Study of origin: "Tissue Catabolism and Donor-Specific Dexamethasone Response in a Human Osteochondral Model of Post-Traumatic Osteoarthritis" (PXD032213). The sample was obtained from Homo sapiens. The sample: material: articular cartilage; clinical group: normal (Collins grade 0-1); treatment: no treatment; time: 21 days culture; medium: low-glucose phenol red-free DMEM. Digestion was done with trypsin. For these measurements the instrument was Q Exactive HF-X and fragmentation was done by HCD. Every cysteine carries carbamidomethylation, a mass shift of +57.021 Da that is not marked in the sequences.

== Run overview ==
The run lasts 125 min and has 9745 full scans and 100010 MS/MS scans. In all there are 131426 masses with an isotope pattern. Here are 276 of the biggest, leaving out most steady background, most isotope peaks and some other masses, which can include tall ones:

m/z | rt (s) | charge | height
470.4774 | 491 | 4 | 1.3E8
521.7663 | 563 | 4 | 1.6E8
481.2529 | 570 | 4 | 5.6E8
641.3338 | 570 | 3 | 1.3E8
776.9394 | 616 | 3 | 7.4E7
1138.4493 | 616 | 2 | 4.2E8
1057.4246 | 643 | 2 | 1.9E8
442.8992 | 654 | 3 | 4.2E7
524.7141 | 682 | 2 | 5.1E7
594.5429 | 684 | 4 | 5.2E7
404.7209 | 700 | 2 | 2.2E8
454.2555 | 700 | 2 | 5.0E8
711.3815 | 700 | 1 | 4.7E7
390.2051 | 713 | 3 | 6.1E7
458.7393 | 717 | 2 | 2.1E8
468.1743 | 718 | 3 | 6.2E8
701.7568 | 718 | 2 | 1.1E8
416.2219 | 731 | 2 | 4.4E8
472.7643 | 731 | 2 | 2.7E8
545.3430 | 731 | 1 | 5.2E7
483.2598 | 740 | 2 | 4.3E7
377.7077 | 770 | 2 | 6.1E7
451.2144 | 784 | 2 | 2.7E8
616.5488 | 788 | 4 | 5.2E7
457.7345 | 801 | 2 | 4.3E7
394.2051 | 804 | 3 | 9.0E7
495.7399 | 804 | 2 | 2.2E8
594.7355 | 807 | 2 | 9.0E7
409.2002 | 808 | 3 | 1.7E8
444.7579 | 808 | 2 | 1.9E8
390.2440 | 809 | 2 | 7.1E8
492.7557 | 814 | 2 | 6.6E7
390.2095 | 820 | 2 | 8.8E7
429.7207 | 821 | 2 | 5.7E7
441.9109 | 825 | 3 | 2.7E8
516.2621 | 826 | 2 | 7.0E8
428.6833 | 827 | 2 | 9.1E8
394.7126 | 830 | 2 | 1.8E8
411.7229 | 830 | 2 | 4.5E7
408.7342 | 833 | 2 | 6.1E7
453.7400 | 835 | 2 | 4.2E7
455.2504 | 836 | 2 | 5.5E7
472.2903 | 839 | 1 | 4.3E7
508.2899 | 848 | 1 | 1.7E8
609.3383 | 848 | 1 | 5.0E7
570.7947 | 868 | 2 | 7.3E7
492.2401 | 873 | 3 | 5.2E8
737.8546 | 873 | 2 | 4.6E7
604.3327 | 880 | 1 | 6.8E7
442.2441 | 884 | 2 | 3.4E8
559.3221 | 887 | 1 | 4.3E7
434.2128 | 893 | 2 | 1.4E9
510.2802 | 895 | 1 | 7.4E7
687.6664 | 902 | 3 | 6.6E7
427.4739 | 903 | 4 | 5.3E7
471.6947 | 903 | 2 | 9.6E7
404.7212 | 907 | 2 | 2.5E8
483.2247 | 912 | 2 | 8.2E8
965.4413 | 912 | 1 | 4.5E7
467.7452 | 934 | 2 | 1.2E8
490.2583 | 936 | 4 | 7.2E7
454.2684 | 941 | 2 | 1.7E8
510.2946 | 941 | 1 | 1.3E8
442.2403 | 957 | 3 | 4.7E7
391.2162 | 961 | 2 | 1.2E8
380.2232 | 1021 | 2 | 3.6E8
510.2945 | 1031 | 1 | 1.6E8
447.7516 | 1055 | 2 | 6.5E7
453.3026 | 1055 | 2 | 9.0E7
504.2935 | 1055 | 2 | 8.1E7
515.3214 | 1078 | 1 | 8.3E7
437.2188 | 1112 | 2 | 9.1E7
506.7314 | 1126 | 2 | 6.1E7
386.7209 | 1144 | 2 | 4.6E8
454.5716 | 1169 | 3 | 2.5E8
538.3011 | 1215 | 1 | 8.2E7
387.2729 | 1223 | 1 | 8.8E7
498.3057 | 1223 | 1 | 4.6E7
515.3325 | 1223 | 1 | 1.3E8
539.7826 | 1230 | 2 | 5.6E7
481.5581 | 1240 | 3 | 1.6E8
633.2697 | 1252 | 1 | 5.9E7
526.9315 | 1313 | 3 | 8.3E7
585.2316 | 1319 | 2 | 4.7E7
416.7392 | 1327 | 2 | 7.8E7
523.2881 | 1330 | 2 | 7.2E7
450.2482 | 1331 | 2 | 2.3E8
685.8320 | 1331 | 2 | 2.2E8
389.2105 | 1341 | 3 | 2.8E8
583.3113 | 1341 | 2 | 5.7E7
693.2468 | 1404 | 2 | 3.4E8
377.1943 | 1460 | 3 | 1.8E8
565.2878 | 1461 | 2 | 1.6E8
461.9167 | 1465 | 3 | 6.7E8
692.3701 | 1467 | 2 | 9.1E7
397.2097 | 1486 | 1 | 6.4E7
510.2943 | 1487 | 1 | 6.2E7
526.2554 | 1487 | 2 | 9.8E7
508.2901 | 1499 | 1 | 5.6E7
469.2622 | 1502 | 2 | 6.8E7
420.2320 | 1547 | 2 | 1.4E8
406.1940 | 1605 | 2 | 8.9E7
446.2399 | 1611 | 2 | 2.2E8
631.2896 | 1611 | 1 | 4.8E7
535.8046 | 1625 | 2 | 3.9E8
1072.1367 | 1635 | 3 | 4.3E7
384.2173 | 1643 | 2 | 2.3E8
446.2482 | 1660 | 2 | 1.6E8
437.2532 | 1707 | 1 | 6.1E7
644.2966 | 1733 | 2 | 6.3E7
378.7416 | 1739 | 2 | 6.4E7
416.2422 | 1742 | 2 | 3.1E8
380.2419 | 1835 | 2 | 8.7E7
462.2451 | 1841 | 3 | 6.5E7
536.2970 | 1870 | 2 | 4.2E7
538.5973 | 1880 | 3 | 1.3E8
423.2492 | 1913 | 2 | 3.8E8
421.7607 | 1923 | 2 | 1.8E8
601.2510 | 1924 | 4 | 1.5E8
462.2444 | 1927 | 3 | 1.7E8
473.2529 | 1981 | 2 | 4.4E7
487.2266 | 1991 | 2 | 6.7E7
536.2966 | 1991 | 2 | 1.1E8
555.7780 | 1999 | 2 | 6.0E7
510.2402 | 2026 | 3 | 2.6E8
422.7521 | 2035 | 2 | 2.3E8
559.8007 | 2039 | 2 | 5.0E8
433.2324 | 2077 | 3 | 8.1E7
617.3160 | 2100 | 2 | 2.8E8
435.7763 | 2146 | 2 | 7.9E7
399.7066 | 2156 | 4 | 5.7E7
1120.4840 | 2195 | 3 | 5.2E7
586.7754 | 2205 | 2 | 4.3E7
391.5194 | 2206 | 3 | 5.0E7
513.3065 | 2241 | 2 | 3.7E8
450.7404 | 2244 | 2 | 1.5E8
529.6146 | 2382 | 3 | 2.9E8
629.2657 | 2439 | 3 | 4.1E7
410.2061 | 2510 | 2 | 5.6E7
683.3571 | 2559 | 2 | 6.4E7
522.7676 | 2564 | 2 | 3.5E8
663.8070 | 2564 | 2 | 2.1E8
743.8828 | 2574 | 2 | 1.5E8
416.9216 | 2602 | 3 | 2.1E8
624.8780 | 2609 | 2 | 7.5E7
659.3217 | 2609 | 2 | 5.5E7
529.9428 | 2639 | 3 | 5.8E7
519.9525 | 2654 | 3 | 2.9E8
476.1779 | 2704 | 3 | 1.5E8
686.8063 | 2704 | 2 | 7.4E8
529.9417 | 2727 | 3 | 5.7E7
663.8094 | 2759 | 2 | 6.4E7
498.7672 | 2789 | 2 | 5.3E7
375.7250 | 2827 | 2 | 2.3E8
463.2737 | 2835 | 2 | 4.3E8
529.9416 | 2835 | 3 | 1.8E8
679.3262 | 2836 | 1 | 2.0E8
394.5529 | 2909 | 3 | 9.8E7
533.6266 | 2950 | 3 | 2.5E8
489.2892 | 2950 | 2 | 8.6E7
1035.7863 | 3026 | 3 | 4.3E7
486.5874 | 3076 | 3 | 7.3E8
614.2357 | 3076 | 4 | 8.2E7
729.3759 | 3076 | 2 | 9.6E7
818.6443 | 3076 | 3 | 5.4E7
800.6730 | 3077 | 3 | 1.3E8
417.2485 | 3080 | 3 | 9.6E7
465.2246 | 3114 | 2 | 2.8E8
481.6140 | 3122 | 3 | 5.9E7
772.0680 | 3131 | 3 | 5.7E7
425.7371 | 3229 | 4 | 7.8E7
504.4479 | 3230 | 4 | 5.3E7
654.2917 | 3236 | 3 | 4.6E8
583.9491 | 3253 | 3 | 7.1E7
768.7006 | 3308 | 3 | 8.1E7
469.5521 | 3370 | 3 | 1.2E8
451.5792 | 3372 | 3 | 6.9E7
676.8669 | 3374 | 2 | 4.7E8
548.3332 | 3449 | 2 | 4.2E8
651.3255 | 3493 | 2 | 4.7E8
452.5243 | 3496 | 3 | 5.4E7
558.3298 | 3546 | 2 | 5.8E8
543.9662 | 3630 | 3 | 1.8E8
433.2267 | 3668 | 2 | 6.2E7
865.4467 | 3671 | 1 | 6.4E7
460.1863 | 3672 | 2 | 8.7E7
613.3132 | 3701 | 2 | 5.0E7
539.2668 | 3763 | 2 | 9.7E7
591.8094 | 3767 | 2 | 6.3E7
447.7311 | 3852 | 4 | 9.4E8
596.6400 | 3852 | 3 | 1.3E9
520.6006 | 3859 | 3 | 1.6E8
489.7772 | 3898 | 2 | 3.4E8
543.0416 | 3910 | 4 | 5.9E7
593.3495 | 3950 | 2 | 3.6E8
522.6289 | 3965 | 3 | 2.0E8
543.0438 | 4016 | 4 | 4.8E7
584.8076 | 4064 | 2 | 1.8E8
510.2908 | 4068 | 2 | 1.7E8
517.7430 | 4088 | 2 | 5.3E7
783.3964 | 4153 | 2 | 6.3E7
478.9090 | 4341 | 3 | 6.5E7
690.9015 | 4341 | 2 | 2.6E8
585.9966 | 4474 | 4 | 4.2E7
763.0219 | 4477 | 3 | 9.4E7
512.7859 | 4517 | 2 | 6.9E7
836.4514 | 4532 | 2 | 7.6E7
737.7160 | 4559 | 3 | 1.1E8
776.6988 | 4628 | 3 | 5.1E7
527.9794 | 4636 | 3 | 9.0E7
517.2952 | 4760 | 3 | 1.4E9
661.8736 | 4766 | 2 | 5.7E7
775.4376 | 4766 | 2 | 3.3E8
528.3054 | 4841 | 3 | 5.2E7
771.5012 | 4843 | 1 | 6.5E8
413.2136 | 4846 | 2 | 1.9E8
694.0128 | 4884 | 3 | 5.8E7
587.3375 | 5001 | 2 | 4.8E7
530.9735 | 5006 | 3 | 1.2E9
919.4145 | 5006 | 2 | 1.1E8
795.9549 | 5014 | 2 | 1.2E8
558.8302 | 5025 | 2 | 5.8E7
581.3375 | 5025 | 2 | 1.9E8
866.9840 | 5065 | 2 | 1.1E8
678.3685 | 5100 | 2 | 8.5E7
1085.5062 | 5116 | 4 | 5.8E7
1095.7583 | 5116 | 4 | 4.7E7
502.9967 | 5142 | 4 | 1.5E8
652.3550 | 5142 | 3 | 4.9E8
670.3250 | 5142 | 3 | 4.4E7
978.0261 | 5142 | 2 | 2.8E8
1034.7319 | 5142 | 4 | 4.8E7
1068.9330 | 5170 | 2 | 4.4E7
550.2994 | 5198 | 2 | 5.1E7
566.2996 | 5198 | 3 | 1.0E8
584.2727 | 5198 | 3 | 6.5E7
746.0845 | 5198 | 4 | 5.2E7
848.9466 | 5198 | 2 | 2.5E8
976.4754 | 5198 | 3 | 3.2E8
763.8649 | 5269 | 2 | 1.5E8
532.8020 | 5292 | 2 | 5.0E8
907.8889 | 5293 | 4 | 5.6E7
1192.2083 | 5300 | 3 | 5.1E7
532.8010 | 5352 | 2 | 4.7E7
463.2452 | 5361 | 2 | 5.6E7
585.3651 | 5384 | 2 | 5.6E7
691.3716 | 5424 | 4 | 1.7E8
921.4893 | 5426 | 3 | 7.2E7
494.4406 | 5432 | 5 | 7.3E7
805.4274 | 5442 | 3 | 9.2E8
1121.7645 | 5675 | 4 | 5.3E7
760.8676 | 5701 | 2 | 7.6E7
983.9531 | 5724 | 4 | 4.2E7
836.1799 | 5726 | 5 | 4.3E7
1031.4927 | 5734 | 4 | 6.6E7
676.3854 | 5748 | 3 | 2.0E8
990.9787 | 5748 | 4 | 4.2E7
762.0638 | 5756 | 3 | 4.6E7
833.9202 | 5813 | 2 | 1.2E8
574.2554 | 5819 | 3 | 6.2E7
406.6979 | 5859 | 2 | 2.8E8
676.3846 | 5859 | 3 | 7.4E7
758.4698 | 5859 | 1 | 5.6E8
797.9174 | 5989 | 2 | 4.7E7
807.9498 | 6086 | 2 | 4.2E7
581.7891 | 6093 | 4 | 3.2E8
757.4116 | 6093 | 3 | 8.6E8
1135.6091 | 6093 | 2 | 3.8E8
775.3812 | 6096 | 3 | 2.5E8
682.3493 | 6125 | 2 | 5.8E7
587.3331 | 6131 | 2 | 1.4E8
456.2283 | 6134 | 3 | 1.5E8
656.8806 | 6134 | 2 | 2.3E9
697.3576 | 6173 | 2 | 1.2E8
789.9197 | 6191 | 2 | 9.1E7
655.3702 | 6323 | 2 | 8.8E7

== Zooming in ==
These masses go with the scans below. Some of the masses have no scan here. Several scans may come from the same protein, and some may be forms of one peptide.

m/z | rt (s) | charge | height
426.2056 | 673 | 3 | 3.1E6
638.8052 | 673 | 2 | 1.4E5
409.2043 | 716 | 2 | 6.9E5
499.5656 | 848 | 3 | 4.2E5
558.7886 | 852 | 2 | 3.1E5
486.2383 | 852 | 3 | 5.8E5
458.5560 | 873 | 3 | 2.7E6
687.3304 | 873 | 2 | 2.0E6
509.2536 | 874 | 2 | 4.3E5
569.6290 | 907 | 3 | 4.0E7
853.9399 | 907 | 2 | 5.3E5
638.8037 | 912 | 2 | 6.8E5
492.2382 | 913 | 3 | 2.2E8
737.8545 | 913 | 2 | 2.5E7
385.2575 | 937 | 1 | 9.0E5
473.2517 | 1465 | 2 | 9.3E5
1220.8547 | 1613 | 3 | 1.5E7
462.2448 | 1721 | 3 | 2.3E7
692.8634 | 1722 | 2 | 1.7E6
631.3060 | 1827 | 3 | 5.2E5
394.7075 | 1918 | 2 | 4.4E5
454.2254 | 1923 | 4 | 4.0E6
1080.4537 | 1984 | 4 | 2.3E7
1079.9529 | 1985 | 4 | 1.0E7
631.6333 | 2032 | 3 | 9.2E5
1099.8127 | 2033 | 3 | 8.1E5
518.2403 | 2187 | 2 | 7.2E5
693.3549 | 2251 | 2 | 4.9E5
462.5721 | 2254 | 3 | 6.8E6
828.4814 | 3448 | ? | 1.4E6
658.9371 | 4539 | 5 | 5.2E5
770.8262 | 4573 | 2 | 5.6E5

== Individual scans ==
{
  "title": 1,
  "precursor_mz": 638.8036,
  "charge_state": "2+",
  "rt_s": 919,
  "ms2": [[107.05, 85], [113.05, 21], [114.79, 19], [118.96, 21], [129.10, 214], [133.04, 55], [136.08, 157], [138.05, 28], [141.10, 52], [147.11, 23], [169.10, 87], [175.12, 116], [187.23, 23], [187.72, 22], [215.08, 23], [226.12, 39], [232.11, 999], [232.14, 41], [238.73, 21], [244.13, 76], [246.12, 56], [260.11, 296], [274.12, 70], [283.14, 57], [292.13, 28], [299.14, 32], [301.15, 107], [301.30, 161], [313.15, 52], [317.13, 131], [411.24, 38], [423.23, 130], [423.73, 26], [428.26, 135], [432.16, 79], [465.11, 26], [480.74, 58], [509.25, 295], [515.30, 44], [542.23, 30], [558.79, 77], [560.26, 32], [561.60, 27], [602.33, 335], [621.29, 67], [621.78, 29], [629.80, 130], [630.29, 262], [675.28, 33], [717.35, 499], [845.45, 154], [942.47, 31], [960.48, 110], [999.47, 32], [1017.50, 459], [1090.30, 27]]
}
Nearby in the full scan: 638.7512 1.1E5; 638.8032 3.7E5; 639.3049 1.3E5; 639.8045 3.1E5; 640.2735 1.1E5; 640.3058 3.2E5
Ions assigned: y_1 +R (175.12) | y_4 +PGV (428.26) | y_5 +S (515.30) | y_6 +S (602.33) | y_7 +D (717.35) | y_8 +K (845.45) | y_8^2 (423.23) | y_9 +D (960.48) | y_9^2 (480.74) | y_10 +G (1017.50) | y_10^2 (509.25) | y_11^2 +V (558.79) | b_2 +CV (260.11) | b_3 +G (317.13) | b_4 +D (432.16) | b_6 +KD (675.28) | y_4-NH3 (411.24) | y_9-H2O (942.47) | a_1 (133.04) | a_2 (232.11) | precursor-H2O^2 (629.80) | precursor-NH3^2 (630.29) | internal DK (244.13) | internal GDK (301.15)
Top hit: CVGDKDSSPGVR
Reliability: high
Also possible: none close

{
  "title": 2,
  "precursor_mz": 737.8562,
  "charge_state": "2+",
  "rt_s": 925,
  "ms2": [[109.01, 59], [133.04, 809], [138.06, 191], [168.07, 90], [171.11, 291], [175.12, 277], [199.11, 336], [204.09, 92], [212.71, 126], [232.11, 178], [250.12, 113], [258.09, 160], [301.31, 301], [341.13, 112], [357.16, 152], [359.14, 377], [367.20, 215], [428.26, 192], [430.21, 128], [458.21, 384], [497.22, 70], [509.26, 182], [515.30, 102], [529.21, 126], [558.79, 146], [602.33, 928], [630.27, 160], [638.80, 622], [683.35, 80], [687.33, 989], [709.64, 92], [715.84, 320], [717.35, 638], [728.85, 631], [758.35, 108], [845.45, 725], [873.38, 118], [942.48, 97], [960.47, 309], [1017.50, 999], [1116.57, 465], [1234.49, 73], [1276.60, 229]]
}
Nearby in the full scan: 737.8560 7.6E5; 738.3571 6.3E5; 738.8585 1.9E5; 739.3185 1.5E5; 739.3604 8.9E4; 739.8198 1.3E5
Compared with scan 1, this peptide measures about 198.11 Da heavier. The two peak together, so the shorter may have broken off the longer in the ion source. Recurring here: scan 1's y_5, y_6, y_7, y_8, y_9, y_10, y_10^2 and y_11^2. Shifted by that mass: scan 1's b_2 to 458.21 (b_4 here), b_6 to 873.38 (b_8 here).
Ions assigned: y_1 +R (175.12) | y_4 +PGV (428.26) | y_5 +S (515.30) | y_6 +S (602.33) | y_7 +D (717.35) | y_8 +K (845.45) | y_9 +D (960.47) | y_10 +G (1017.50) | y_10^2 (509.26) | y_11 +V (1116.57) | y_11^2 (558.79) | y_12 +C (1276.60) | y_12^2 (638.80) | y_13^2 +P (687.33) | b_2 +TP (199.11) | b_3 +C (359.14) | b_4 +V (458.21) | b_7 +GDK (758.35) | b_8 +D (873.38) | b_3-H2O (341.13) | b_5-H2O (497.22) | a_2 (171.11) | a_4 (430.21) | precursor-H2O^2 (728.85) | internal PC (258.09) | internal PCV (357.16) | internal PCVGD (529.21) | immonium C(cam) (133.04)
Top hit: TPCVGDKDSSPGVR
Reliability: high
Also possible: none close

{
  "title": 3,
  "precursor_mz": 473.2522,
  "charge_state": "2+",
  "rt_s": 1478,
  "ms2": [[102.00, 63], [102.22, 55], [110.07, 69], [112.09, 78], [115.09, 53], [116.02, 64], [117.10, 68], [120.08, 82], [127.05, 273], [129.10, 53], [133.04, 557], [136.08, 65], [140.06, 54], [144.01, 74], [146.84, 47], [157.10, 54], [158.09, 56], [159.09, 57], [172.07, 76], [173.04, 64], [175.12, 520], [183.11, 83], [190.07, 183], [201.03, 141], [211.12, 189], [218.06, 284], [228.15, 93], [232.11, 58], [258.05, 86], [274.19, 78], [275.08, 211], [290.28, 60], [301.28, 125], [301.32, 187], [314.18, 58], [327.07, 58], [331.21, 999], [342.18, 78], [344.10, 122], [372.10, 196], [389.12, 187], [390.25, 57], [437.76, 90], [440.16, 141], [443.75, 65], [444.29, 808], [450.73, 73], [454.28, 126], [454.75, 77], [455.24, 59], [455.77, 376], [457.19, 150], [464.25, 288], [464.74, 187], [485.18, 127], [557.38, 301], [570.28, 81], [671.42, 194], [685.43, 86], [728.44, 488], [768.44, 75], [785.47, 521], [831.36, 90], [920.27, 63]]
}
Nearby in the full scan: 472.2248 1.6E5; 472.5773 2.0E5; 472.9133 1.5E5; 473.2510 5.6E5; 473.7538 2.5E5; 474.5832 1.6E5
Ions assigned: y_1 +R (175.12) | y_2 +V (274.19) | y_3 +G (331.21) | y_4 +L (444.29) | y_5 +L (557.38) | y_6 +N (671.42) | y_7 +G (728.44) | y_8 +G (785.47) | b_2 +CG (218.06) | b_3 +G (275.08) | b_4 +N (389.12) | y_1-NH3 (158.09) | y_3-NH3 (314.18) | y_8-NH3 (768.44) | b_4-NH3 (372.10) | b_5-NH3 (485.18) | a_1 (133.04) | a_2 (190.07) | precursor-H2O^2 (464.25) | precursor-NH3^2 (464.74) | internal GV-CO (129.10) | internal GV (157.10) | internal GN (172.07) | internal GGNL (342.18) | immonium R-NH3 (112.09)
Top hit: CGGNLLGVR
Reliability: high
Also possible: none close

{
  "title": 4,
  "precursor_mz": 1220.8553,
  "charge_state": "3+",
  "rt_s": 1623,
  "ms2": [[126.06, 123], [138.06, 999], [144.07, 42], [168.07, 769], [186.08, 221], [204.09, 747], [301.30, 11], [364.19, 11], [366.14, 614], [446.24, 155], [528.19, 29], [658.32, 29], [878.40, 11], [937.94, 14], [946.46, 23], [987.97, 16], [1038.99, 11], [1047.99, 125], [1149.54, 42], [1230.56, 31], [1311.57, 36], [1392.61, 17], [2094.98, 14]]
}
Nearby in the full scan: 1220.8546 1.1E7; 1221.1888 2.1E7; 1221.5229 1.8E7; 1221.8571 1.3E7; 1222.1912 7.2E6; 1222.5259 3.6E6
Ions assigned: y_4 (446.24) | y_6 +PD (658.32) | y_8 +GY (878.40) | b_3 +TVY (364.19) | HexNAc fragment oxonium (138.06) | HexNAc fragment oxonium (144.07) | HexNAc-2H2O oxonium (168.07) | HexNAc-H2O oxonium (186.08) | HexNAc oxonium (204.09) | HexHexNAc oxonium (366.14) | Hex2HexNAc oxonium (528.19) | Y0^2 (946.46) | Y1^2 (1047.99) | Y2^2 (1149.54) | Y3^2 (1230.56) | Y4^2 (1311.57) | Y5^2 (1392.61) | Y1 (2094.98)
Top hit: TVYVHANQTGYPDPSSR with an N-glycan of about 1769 Da, composition not settled
Reliability: fairly high
Also possible: none close

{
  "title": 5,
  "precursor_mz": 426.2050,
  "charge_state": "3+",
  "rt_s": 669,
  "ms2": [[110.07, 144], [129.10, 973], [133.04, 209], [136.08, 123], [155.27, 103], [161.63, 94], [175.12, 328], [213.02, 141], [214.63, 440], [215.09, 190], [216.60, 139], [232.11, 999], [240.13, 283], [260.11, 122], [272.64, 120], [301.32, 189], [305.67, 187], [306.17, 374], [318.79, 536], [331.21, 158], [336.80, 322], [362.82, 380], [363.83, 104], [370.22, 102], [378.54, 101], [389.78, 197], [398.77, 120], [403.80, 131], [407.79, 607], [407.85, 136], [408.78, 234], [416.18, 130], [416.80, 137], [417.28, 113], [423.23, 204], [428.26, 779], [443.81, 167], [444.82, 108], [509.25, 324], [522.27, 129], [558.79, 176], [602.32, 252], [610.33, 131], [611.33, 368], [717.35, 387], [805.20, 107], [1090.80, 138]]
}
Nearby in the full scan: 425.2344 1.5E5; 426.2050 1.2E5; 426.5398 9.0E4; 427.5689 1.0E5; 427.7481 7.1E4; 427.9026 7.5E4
Same neutral mass as scan 1, at another charge, but 4 min earlier. Shared peaks include scan 1's b_2, y_1, y_4, y_6, y_7, y_8^2, y_10^2 and y_11^2.
Ions assigned: y_1 +R (175.12) | y_3 +GV (331.21) | y_4 +P (428.26) | y_4^2 (214.63) | y_6 +SS (602.32) | y_7 +D (717.35) | y_8^2 +K (423.23) | y_10^2 +GD (509.25) | y_11^2 +V (558.79) | b_2 +CV (260.11) | a_1 (133.04) | a_2 (232.11) | internal GDKD (416.18)
Top hit: CVGDKDSSPGVR
Reliability: high
Also possible: none close

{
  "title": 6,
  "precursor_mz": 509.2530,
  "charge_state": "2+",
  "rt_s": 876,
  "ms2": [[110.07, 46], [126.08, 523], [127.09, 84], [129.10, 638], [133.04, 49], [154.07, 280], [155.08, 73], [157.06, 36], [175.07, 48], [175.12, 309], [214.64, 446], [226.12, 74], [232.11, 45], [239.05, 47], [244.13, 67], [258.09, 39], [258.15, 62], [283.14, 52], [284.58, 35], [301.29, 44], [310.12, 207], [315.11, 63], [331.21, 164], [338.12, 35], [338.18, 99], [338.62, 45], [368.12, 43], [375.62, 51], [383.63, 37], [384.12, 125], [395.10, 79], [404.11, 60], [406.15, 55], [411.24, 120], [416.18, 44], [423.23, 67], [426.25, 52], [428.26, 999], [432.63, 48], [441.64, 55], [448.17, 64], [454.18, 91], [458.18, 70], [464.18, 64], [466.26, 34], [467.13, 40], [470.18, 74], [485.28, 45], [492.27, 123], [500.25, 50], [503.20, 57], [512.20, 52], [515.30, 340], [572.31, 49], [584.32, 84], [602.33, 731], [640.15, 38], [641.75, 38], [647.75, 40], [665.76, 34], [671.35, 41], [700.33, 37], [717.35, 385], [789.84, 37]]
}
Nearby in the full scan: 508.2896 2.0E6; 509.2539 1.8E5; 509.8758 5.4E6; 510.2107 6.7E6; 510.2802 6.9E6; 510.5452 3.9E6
Against scan 1, this peptide measures about 259.10 Da lighter. Shared peaks include scan 1's y_1, y_4, y_5, y_6, y_7 and y_8^2. Moved by the same mass: that scan's b_6 to 416.18 (b_4 here).
Ions assigned: y_1 +R (175.12) | y_3 +GV (331.21) | y_4 +P (428.26) | y_5 +S (515.30) | y_5^2 (258.15) | y_6 +S (602.33) | y_7 +D (717.35) | y_8^2 +K (423.23) | b_4 (416.18) | y_4-NH3 (411.24) | y_6-H2O (584.32) | y_7-NH3 (700.33) | b_3-H2O (283.14) | precursor-H2O^2 (500.25) | internal PG-CO (127.09) | internal PG (155.08) | internal SS-H2O (157.06) | internal SS (175.07) | internal DK (244.13)
Top hit: GDKDSSPGVR
Reliability: high
Also possible: none close

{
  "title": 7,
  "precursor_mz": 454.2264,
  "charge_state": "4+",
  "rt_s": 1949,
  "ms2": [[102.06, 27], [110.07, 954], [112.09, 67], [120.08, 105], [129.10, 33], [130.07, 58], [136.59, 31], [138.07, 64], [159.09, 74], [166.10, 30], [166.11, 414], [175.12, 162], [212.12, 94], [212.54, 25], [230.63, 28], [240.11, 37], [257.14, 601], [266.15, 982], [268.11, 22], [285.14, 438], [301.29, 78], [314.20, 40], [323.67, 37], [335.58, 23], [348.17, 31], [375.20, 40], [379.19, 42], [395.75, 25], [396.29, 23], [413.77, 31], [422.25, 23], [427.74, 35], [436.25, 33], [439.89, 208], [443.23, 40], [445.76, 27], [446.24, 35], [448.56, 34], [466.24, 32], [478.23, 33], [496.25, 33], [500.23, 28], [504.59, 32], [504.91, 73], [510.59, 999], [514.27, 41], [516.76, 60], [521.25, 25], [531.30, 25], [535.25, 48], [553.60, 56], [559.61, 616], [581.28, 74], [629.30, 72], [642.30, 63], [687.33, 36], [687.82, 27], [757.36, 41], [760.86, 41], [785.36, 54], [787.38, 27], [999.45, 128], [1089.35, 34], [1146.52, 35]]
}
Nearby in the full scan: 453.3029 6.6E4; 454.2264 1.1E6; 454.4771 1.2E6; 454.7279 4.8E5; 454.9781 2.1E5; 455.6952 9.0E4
Ions assigned: y_1 +R (175.12) | y_2^2 +R (166.11) | y_3^2 +E (230.63) | y_4 +A (531.30) | y_4^2 (266.15) | y_5^2 +D (323.67) | y_7^2 +WV (466.24) | y_8^2 +T (516.76) | y_9^2 +E (581.28) | y_10^3 +R (439.89) | y_11^3 +D (478.23) | y_12^3 +P (510.59) | y_13^3 +F (559.61) | b_2 +HF (285.14) | b_8^2 (535.25) | b_10^2 +VD (642.30) | y_2-NH3 (314.20) | y_3-NH3 (443.23) | y_4-NH3 (514.27) | y_5-NH3 (629.30) | a_2 (257.14) | internal PDRETW (785.36) | immonium E (102.06) | immonium H (110.07) | immonium R-NH3 (112.09) | immonium F (120.08) | immonium W (159.09)
Top hit: HFPDRETWVDAERR
Reliability: high
Also possible: none close

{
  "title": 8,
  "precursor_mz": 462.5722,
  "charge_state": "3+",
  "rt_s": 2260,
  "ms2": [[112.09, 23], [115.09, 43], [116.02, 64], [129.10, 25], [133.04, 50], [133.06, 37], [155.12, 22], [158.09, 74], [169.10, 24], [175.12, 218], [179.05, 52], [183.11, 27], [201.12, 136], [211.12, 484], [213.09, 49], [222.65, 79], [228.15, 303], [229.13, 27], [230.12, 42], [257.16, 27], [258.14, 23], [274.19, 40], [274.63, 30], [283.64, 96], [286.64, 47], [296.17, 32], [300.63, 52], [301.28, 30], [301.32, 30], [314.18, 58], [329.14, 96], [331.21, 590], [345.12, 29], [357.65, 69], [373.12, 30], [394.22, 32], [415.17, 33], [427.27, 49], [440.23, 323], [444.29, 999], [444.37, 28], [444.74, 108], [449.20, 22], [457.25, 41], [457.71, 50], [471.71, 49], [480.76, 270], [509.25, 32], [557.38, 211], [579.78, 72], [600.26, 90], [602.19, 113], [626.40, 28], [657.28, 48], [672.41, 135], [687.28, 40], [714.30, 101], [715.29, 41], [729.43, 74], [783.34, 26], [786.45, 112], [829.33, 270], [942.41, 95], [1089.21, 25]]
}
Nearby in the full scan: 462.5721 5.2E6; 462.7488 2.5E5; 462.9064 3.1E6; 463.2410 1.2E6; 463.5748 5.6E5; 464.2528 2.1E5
Against scan 3, this peptide measures about 440.20 Da heavier. The peaks in common include scan 3's y_1, y_2, y_3, y_4 and y_5. Shifted by that mass: scan 3's b_4 to 829.33 (b_8 here).
Ions assigned: y_1 +R (175.12) | y_2 +V (274.19) | y_3 +G (331.21) | y_4 +L (444.29) | y_4^2 (222.65) | y_5 +L (557.38) | y_6 +N[Deamidated] (672.41) | y_7 +G (729.43) | y_8 +G (786.45) | y_11^2 +PN[Deamidated]C (579.78) | b_2 +AR (228.15) | b_4 +PN[Deamidated] (440.23) | b_5 +C (600.26) | b_5^2 (300.63) | b_6 +G (657.28) | b_6^2 (329.14) | b_7 +G (714.30) | b_7^2 (357.65) | b_8 +N[Deamidated] (829.33) | b_8^2 (415.17) | b_9 +L (942.41) | b_9^2 (471.71) | y_1-NH3 (158.09) | y_2-NH3 (257.16) | y_3-NH3 (314.18) | y_4-NH3 (427.27) | b_2-NH3 (211.12) | internal PN[Deamidated] (213.09) | internal PN[Deamidated]C (373.12) | internal PN[Deamidated]CGGN[Deamidated] (602.19) | immonium R-NH3 (112.09) | immonium C(cam) (133.04)
Top hit: ARPN[Deamidated]CGGN[Deamidated]LLGVR
Reliability: high
Also possible: none close

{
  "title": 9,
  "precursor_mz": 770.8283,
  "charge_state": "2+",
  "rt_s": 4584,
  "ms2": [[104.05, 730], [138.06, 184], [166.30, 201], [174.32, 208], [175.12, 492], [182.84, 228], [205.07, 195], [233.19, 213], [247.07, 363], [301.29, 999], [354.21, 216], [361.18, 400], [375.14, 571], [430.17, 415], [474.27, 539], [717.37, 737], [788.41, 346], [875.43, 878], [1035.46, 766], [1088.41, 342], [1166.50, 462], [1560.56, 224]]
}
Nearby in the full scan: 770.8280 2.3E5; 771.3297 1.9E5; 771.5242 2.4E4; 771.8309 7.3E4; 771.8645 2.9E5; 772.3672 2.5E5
Ions assigned: y_1 +R (175.12) | y_3 +AD (361.18) | y_4 +L (474.27) | y_6 +GW (717.37) | y_7 +A (788.41) | y_8 +S (875.43) | y_9 +C (1035.46) | y_10 +M (1166.50) | b_4 (375.14) | internal MD (247.07) | immonium M (104.05)
Top hit: AGMDMCSAGWLADR
Reliability: high
Also possible: none close

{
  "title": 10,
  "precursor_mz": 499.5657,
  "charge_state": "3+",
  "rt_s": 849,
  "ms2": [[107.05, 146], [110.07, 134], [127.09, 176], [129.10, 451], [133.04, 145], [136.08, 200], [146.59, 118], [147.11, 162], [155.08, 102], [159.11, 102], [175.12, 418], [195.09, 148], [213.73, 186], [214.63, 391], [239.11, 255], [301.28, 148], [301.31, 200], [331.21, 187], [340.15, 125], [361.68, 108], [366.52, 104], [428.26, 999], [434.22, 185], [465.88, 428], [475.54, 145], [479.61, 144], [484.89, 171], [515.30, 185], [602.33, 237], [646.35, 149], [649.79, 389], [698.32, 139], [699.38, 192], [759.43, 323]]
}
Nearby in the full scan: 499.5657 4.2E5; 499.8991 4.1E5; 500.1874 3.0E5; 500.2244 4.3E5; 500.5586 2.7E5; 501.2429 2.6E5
Compared with scan 2, this peptide measures about 21.98 Da heavier. The peaks in common include that scan's y_1, y_4, y_5 and y_6. Shifted by that mass, divided by the ion's charge: scan 2's y_12^2 to 649.79, y_13^2 to 698.32.
Ions assigned: y_1 +R (175.12) | y_3 +GV (331.21) | y_4 +P (428.26) | y_4^2 (214.63) | y_5 +S (515.30) | y_6 +S (602.33) | y_8^2 +KD[Cation:Na] (434.22) | y_12^2 (649.79) | y_13^2 +P (698.32) | y_13^3 (465.88) | internal PG-CO (127.09) | internal PG (155.08) | immonium C(cam) (133.04)
Top hit: TPCVGDKDSSPGVR and a sodium ion in place of a proton (+21.982 Da), position not fixed by the fragments
Reliability: fairly high
Also possible: none close

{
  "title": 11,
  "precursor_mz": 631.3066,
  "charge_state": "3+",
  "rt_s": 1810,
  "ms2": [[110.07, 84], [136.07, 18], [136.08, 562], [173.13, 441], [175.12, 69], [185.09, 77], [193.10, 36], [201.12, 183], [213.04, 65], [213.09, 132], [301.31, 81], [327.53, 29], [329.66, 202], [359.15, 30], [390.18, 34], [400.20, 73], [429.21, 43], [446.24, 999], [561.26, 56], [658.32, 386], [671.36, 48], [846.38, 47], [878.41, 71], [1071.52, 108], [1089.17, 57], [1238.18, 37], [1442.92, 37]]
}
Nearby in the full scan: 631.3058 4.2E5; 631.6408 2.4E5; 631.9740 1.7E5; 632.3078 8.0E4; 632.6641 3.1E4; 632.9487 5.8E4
Ions assigned: y_1 +R (175.12) | y_4 +PSS (446.24) | y_5 +D (561.26) | y_6 +P (658.32) | y_6^2 (329.66) | y_8 +GY (878.41) | b_2 +TV (201.12) | b_6 (671.36) | b_10 (1071.52) | y_4-NH3 (429.21) | a_2 (173.13) | internal PS (185.09) | internal PD (213.09) | internal YVH (400.20) | immonium H (110.07) | immonium Y (136.08)
Top hit: TVYVHANQTGYPDPSSR
Reliability: high
Also possible: none close

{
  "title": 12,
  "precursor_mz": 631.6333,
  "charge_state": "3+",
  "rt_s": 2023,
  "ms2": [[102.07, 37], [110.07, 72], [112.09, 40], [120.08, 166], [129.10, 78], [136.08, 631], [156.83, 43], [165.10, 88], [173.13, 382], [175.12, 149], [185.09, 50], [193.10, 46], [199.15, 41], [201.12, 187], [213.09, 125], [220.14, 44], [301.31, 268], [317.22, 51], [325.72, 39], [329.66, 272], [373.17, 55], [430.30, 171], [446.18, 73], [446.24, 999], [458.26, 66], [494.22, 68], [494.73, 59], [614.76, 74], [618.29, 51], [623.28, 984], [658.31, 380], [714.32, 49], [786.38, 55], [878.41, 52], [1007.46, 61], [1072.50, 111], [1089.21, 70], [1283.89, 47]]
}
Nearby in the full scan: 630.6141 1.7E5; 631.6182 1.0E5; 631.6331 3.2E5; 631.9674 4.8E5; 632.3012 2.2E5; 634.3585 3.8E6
Compared with scan 11, this peptide measures about 0.98 Da heavier. Shared peaks include scan 11's b_2, y_1, y_4, y_6, y_6^2 and y_8. Shifted by that mass: scan 11's b_10 to 1072.50.
Ions assigned: y_1 +R (175.12) | y_4 +PSS (446.24) | y_6 +PD (658.31) | y_6^2 (329.66) | y_8 +GY (878.41) | b_2 +TV (201.12) | b_7 (786.38) | b_10 +QTG (1072.50) | b_11^2 +Y (618.29) | a_2 (173.13) | internal PS (185.09) | internal PD (213.09) | immonium H (110.07) | immonium R-NH3 (112.09) | immonium Y (136.08)
Top hit: TVYVHAN[Deamidated]QTGYPDPSSR
Reliability: fairly high
Also possible: none close

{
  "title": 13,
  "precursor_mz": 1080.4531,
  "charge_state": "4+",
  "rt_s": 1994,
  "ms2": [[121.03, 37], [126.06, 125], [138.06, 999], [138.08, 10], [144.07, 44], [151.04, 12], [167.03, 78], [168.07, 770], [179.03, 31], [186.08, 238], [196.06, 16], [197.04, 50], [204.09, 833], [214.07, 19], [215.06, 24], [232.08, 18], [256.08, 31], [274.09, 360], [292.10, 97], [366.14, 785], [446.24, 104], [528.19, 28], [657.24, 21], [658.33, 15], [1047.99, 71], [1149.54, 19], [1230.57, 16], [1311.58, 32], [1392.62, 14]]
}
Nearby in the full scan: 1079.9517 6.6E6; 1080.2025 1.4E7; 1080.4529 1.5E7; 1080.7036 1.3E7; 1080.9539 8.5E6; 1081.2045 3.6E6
Ions assigned: none made
Top hit: unassigned

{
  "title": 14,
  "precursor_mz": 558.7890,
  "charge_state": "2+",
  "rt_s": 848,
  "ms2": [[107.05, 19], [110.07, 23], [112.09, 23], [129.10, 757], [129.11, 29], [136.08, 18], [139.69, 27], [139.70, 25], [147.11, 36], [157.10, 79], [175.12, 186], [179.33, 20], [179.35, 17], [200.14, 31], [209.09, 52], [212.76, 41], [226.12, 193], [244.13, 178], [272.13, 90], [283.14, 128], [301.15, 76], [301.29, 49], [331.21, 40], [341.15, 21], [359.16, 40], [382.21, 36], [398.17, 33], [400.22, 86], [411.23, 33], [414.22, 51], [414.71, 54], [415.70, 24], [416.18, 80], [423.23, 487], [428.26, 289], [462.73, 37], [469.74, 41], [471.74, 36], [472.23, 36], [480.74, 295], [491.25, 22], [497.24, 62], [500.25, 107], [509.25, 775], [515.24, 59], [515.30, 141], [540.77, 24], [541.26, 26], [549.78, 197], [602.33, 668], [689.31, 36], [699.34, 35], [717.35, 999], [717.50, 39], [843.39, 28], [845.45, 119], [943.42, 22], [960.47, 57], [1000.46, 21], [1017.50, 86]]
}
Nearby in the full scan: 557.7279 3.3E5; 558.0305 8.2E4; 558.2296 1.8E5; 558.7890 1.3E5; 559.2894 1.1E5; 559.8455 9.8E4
Compared with scan 6, the neutral mass is about 99.07 Da heavier. Shared peaks include that scan's y_1, y_3, y_4, y_5, y_6, y_7 and y_8^2.
Ions assigned: y_1 +R (175.12) | y_3 +GV (331.21) | y_4 +P (428.26) | y_5 +S (515.30) | y_6 +S (602.33) | y_7 +D (717.35) | y_8 +K (845.45) | y_8^2 (423.23) | y_9 +D (960.47) | y_9^2 (480.74) | y_10 +G (1017.50) | y_10^2 (509.25) | b_2 +VG (157.10) | b_3 +D (272.13) | b_4 +K (400.22) | b_7 +DSS (689.31) | b_9 +PG (843.39) | b_10^2 +V (471.74) | y_4-NH3 (411.23) | y_7-H2O (699.34) | y_8-H2O^2 (414.22) | y_8-NH3^2 (414.71) | y_9-NH3^2 (472.23) | y_10-NH3 (1000.46) | y_10-H2O^2 (500.25) | b_4-H2O (382.21) | b_5-H2O (497.24) | b_10-H2O^2 (462.73) | a_2 (129.10) | a_3 (244.13) | precursor-H2O^2 (549.78) | internal GDK (301.15) | internal DKD (359.16) | internal GDKD (416.18) | immonium R-NH3 (112.09) | immonium R (129.11)
Top hit: VGDKDSSPGVR
Reliability: high
Also possible: none close

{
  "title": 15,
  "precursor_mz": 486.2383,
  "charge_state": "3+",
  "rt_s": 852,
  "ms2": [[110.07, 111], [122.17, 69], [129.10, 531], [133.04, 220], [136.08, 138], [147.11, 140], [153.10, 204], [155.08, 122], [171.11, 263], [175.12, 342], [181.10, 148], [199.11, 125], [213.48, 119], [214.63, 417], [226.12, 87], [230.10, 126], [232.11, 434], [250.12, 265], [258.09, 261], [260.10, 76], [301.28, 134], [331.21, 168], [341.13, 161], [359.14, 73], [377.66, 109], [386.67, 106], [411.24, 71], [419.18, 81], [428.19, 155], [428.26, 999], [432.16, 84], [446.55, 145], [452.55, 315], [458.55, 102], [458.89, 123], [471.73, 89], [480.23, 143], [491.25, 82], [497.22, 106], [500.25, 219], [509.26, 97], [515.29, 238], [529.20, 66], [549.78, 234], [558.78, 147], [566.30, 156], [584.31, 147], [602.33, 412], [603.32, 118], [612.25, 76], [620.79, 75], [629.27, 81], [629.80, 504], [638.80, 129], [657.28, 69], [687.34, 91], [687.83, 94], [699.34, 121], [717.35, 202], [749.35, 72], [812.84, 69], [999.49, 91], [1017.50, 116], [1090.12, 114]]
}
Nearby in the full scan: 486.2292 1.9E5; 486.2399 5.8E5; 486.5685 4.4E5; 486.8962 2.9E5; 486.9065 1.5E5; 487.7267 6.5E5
Relative to scan 2, the neutral mass is about 18.00 Da lighter. Shared peaks include scan 2's b_2, b_3, y_1, y_4, y_5, y_6 and y_7. Shifted by that mass, divided by the ion's charge: scan 2's y_10 to 999.49, y_10^2 to 500.25, y_11^2 to 549.78, y_12^2 to 629.80.
Ions assigned: y_1 +R (175.12) | y_3 +GV (331.21) | y_4 +P (428.26) | y_4^2 (214.63) | y_5 +S (515.29) | y_6 +S (602.33) | y_7 +D (717.35) | y_9^2 +D[Dehydrated]K (471.73) | y_10 +G (999.49) | y_10^2 (500.25) | y_11^2 +V (549.78) | y_12^2 +C (629.80) | y_13^3 +P (452.55) | b_2 +TP (199.11) | b_3 +C (359.14) | b_6 +VGD[Dehydrated] (612.25) | b_8^2 +KD (428.19) | y_4-NH3 (411.24) | y_6-H2O (584.31) | y_7-H2O (699.34) | y_10-H2O^2 (491.25) | y_12-H2O^2 (620.79) | b_2-H2O (181.10) | b_3-H2O (341.13) | b_5-H2O (497.22) | b_8-H2O^2 (419.18) | a_2 (171.11) | precursor-H2O^3 (480.23) | internal PG (155.08) | internal D[Dehydrated]K (226.12) | internal PC-CO (230.10) | internal PC (258.09) | immonium C(cam) (133.04)
Top hit: TPCVGD[Dehydrated]KDSSPGVR
Reliability: medium
Also possible: TPCVGDKD[Dehydrated]SSPGVR (very low); TPCVGDKDS[Dehydrated]SPGVR (very low)

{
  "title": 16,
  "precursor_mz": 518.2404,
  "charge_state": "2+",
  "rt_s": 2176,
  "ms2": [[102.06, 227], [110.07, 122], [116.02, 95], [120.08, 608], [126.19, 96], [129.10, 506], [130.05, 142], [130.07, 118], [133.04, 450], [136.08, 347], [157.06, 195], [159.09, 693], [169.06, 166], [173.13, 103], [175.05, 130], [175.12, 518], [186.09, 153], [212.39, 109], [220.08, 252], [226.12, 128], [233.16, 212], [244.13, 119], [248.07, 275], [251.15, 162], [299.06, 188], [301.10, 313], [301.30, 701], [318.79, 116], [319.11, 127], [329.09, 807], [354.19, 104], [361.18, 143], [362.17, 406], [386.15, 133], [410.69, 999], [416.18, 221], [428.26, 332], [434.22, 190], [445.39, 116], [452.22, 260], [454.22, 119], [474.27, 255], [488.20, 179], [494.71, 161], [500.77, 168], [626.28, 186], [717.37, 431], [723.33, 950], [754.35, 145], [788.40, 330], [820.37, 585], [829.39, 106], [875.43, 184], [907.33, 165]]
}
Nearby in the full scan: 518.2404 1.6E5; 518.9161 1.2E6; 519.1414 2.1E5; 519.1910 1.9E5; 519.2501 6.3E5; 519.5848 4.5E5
Compared with scan 9, this peptide measures about 505.18 Da lighter. Recurring here: scan 9's y_1, y_3, y_4, y_6, y_7 and y_8.
Ions assigned: y_1 +R (175.12) | y_3 +AD (361.18) | y_4 +L (474.27) | y_6 +GW (717.37) | y_7 +A (788.40) | y_8 +S (875.43) | b_2 +CS (248.07) | b_3 +A (319.11) | b_3-H2O (301.10) | a_1 (133.04) | a_2 (220.08) | immonium W (159.09)
Top hit: CSAGWLADR
Reliability: high
Also possible: none close

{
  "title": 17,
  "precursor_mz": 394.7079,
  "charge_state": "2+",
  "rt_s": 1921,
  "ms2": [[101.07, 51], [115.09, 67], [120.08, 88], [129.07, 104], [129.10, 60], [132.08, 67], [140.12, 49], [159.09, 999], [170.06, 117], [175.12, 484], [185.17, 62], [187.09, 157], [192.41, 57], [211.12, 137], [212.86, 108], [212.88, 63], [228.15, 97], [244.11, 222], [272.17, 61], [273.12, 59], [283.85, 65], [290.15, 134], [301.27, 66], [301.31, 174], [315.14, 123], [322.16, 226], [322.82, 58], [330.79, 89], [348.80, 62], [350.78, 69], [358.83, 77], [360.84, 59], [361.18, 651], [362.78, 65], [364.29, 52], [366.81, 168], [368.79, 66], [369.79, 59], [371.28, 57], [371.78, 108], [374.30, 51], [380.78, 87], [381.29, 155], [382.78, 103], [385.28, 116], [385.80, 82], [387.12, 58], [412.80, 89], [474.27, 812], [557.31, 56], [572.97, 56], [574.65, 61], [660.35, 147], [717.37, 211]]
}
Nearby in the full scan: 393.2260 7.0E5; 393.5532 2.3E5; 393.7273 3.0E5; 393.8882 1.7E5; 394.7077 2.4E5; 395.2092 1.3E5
Relative to scan 16, this peptide measures about 247.07 Da lighter. Shared peaks include scan 16's y_1, y_3, y_4 and y_6.
Ions assigned: y_1 +R (175.12) | y_2 +D (290.15) | y_3 +A (361.18) | y_4 +L (474.27) | y_6 +GW (717.37) | b_2 +AG (129.07) | b_3 +W (315.14) | y_2-NH3 (273.12) | y_5-NH3^2 (322.16) | a_2 (101.07) | internal GW (244.11) | immonium W (159.09)
Top hit: AGWLADR
Reliability: high
Also possible: none close

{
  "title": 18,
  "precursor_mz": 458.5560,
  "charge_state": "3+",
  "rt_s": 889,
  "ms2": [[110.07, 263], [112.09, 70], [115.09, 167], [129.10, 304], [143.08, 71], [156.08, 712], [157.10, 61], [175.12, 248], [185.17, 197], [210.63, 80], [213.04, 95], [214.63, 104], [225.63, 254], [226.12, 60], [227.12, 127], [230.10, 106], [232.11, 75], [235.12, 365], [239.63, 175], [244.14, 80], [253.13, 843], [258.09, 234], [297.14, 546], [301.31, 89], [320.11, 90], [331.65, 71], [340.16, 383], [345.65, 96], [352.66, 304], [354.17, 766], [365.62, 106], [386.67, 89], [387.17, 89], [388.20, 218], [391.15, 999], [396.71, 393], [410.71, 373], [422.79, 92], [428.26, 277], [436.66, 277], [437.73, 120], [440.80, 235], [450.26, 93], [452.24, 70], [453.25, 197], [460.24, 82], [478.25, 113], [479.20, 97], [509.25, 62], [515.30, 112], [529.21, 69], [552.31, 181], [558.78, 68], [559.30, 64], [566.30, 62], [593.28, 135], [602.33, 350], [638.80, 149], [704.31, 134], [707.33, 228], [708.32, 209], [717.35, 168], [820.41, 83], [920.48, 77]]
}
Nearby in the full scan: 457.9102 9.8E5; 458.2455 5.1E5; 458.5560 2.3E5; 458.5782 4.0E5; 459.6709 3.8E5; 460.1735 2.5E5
Against scan 5, the neutral mass is about 97.05 Da heavier. The peaks in common include that scan's y_1, y_4, y_4^2, y_6, y_7, y_10^2 and y_11^2.
Ions assigned: y_1 +R (175.12) | y_4 +PGV (428.26) | y_4^2 (214.63) | y_5 +S (515.30) | y_6 +S (602.33) | y_7 +D (717.35) | y_10^2 +GDK (509.25) | y_11^2 +V (558.78) | y_12^2 +C (638.80) | b_2 +PC (258.09) | b_5 +VGD (529.21) | b_7^2 +KD (386.67) | a_2 (230.10) | immonium R-NH3 (112.09) | b_7^2 M+1 (387.17)
Top hit: PCVGDKDSSPGVR
Reliability: high
Also possible: none close

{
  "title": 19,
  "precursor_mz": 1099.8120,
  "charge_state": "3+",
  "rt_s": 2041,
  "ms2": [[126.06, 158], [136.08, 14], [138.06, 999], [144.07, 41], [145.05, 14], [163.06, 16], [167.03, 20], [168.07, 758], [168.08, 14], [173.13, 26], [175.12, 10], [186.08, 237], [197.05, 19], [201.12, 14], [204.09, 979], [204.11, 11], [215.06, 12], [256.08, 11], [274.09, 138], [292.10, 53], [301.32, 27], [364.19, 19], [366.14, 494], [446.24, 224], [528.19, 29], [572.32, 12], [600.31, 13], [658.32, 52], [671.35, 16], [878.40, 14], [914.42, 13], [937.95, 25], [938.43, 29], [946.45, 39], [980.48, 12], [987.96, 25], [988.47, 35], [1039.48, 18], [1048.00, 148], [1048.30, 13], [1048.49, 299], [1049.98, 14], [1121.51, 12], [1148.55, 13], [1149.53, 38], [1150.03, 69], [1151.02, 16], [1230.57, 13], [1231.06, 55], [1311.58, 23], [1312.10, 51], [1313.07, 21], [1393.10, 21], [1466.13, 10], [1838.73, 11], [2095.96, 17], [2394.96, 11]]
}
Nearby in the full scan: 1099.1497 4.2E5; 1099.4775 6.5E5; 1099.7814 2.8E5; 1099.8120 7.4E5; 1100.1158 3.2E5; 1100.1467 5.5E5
Ions assigned: y_1 +R (175.12) | y_4 +PSS (446.24) | y_6 +PD (658.32) | y_8 +GY (878.40) | b_2 +TV (201.12) | b_3 +Y (364.19) | b_5 +VH (600.31) | b_6 +A (671.35) | a_2 (173.13) | HexNAc fragment oxonium (138.06) | HexNAc fragment oxonium (144.07) | HexNAc-2H2O oxonium (168.07) | HexNAc-H2O oxonium (186.08) | HexNAc oxonium (204.09) | HexHexNAc oxonium (366.14) | Hex2HexNAc oxonium (528.19) | Y0^2 (946.45) | Y1^2 (1048.00) | Y2^2 (1149.53) | Y3^2 (1230.57) | Y4^2 (1311.58) | immonium Y (136.08) | Y1^2 M+1 (1048.49) | Y2^2 M+1 (1150.03)
Top hit: TVYVHANQTGYPDPSSR with an N-glycan of about 1404 Da, composition not settled, taking the precursor as the M+2 isotope peak
Reliability: fairly high
Also possible: none close

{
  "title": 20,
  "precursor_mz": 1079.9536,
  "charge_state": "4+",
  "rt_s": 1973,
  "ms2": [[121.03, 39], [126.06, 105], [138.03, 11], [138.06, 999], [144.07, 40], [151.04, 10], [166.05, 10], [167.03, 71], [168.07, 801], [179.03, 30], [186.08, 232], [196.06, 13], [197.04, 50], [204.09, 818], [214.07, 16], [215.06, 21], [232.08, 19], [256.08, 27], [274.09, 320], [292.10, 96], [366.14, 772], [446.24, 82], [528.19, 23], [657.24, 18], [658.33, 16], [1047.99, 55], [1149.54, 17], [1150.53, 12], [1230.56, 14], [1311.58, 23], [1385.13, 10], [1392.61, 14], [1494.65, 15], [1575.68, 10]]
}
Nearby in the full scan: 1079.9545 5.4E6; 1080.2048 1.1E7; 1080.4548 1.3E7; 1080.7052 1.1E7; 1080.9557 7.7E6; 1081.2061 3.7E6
Ions assigned: none made
Top hit: unassigned

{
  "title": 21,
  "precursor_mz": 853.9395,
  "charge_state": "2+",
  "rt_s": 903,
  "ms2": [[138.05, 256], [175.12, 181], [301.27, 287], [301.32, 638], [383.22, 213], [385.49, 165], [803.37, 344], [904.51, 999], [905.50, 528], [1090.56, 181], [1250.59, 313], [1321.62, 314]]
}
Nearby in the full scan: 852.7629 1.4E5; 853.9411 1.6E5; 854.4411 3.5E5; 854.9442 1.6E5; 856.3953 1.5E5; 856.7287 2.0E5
Ions assigned: y_1 +R (175.12) | y_3 +HA (383.22) | y_8 (904.51) | y_10 +GE (1090.56) | y_11 +C (1250.59) | y_12 +A (1321.62) | b_8 (803.37)
Top hit: KGTVACGEPPVVEHAR
Reliability: fairly high
Also possible: none close

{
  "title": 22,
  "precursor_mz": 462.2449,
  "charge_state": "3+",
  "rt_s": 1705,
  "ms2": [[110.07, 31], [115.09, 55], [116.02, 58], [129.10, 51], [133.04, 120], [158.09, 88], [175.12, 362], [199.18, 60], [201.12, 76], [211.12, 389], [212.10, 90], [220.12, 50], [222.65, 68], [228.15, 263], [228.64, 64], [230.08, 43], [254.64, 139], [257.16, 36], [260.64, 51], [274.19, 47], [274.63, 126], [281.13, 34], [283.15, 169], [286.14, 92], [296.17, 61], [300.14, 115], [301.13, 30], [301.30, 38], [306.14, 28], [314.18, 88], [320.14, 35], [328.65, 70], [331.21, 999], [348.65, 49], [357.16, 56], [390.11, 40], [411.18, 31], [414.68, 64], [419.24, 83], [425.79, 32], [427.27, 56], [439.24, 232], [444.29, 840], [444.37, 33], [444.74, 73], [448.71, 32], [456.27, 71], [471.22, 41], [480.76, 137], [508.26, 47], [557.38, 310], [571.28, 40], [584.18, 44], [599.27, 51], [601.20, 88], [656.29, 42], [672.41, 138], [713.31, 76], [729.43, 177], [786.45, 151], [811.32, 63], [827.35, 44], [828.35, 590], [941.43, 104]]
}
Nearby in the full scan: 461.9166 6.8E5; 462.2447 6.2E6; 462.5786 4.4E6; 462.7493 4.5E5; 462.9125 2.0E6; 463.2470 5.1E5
Against scan 8, the neutral mass is about 0.98 Da lighter. Recurring here: that scan's y_2, y_3, y_4, y_4^2, y_5, y_6, y_7 and y_8. Shifted by that mass, divided by the ion's charge: that scan's b_4 to 439.24, b_5 to 599.27, b_5^2 to 300.14, b_6 to 656.29, b_6^2 to 328.65.
Ions assigned: y_1 +R (175.12) | y_2 +V (274.19) | y_3 +G (331.21) | y_4 +L (444.29) | y_4^2 (222.65) | y_5 +L (557.38) | y_6 +N[Deamidated] (672.41) | y_7 +G (729.43) | y_8 +G (786.45) | b_2 +AR (228.15) | b_4 +PN (439.24) | b_4^2 (220.12) | b_5 +C (599.27) | b_5^2 (300.14) | b_6 +G (656.29) | b_6^2 (328.65) | b_7 +G (713.31) | b_7^2 (357.16) | b_8 +N[Deamidated] (828.35) | b_8^2 (414.68) | b_9 +L (941.43) | b_9^2 (471.22) | y_1-NH3 (158.09) | y_2-NH3 (257.16) | y_3-NH3 (314.18) | y_4-NH3 (427.27) | b_2-NH3 (211.12) | b_6-NH3^2 (320.14) | b_7-NH3^2 (348.65) | b_8-NH3 (811.32) | a_5 (571.28) | internal PN (212.10) | internal GGN[Deamidated] (230.08) | internal GN[Deamidated]L (286.14) | internal CGGN[Deamidated] (390.11) | immonium C(cam) (133.04)
Top hit: ARPNCGGN[Deamidated]LLGVR
Reliability: high
Also possible: none close

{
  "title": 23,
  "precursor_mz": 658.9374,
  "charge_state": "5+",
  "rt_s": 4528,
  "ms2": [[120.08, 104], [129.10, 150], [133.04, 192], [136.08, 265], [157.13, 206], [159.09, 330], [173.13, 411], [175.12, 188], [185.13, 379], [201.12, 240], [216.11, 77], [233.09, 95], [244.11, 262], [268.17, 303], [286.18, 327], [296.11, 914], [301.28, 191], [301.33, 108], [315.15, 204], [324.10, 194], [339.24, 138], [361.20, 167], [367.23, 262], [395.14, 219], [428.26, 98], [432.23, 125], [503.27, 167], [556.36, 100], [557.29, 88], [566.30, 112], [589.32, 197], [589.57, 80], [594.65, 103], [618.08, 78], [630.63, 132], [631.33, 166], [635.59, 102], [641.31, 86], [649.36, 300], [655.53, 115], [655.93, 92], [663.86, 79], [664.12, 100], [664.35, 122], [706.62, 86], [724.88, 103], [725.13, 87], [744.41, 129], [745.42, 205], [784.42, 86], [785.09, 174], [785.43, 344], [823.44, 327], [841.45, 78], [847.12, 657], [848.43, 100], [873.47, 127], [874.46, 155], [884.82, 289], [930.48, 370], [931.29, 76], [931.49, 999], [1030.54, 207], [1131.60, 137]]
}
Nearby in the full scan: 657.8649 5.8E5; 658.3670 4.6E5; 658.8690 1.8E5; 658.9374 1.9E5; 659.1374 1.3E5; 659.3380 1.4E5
Ions assigned: y_1 +R (175.12) | y_4 +PGV (428.26) | y_5 +K (556.36) | y_8 +GGD (785.43) | y_11^2 +PAC (557.29) | y_22^3 (785.09) | y_23^3 +D (823.44) | y_24^3 +A (847.12) | y_25^3 +L (884.82) | b_2 +CY (324.10) | b_3 +A (395.14) | a_1 (133.04) | a_2 (296.11) | internal AGW (315.15) | immonium Y (136.08) | immonium W (159.09)
Top hit: CYAGWLADGSLRYPIVTPRPACGGDKPGVR at M+1
Reliability: fairly high
Also possible: none close

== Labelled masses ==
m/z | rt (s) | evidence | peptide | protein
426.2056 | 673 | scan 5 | CVGDKDSSPGVR | ACAN
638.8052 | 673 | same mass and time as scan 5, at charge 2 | CVGDKDSSPGVR | ACAN
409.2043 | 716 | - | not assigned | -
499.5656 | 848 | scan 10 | TPCVGDKDSSPGVR with a sodium ion in place of a proton (+21.982 Da) (unlocalised) | ACAN
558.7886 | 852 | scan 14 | VGDKDSSPGVR | ACAN
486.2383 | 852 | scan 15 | TPCVGD[Dehydrated]KDSSPGVR (site uncertain) | ACAN
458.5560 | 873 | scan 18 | PCVGDKDSSPGVR | ACAN
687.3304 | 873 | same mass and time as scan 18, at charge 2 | PCVGDKDSSPGVR | ACAN
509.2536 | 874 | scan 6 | GDKDSSPGVR | ACAN
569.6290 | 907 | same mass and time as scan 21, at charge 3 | KGTVACGEPPVVEHAR | ACAN
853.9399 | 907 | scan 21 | KGTVACGEPPVVEHAR | ACAN
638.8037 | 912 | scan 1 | CVGDKDSSPGVR | ACAN
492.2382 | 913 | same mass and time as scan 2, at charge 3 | TPCVGDKDSSPGVR | ACAN
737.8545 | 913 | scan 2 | TPCVGDKDSSPGVR | ACAN
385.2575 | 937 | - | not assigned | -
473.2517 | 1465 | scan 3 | CGGNLLGVR | ACAN
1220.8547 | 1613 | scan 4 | TVYVHANQTGYPDPSSR carrying about 1769 Da of N-glycan of unsettled composition | ACAN
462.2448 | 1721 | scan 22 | ARPNCGGN[Deamidated]LLGVR | ACAN
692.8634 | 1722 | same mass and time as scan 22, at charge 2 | ARPNCGGN[Deamidated]LLGVR | ACAN
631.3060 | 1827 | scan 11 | TVYVHANQTGYPDPSSR | ACAN
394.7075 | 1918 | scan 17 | AGWLADR | ACAN
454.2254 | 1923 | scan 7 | HFPDRETWVDAERR | ACAN
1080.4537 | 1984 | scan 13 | not assigned | -
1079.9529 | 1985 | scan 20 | not assigned | -
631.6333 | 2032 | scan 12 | TVYVHAN[Deamidated]QTGYPDPSSR | ACAN
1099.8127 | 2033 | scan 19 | TVYVHANQTGYPDPSSR with an N-glycan of about 1404 Da, composition not settled, taking the precursor as the M+2 isotope peak | ACAN
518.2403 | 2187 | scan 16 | CSAGWLADR | ACAN
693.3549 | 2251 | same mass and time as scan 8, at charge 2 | ARPN[Deamidated]CGGN[Deamidated]LLGVR | ACAN
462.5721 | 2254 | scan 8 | ARPN[Deamidated]CGGN[Deamidated]LLGVR | ACAN
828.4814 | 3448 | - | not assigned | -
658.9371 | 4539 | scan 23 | CYAGWLADGSLRYPIVTPRPACGGDKPGVR at M+1 | ACAN
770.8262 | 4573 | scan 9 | AGMDMCSAGWLADR | ACAN

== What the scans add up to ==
- Scans 1, 2, 3, 4, 5, 6, 7, 8, 9, 10, 11, 12, 14, 15, 16, 17, 18, 19, 21, 22 and 23: 14 peptides of Aggrecan core protein (ACAN, P16112). These scans cover residues 292-305, 314-343, 543-556, 622-651, 2334-2347 and 2442-2457 of its 2530 residues.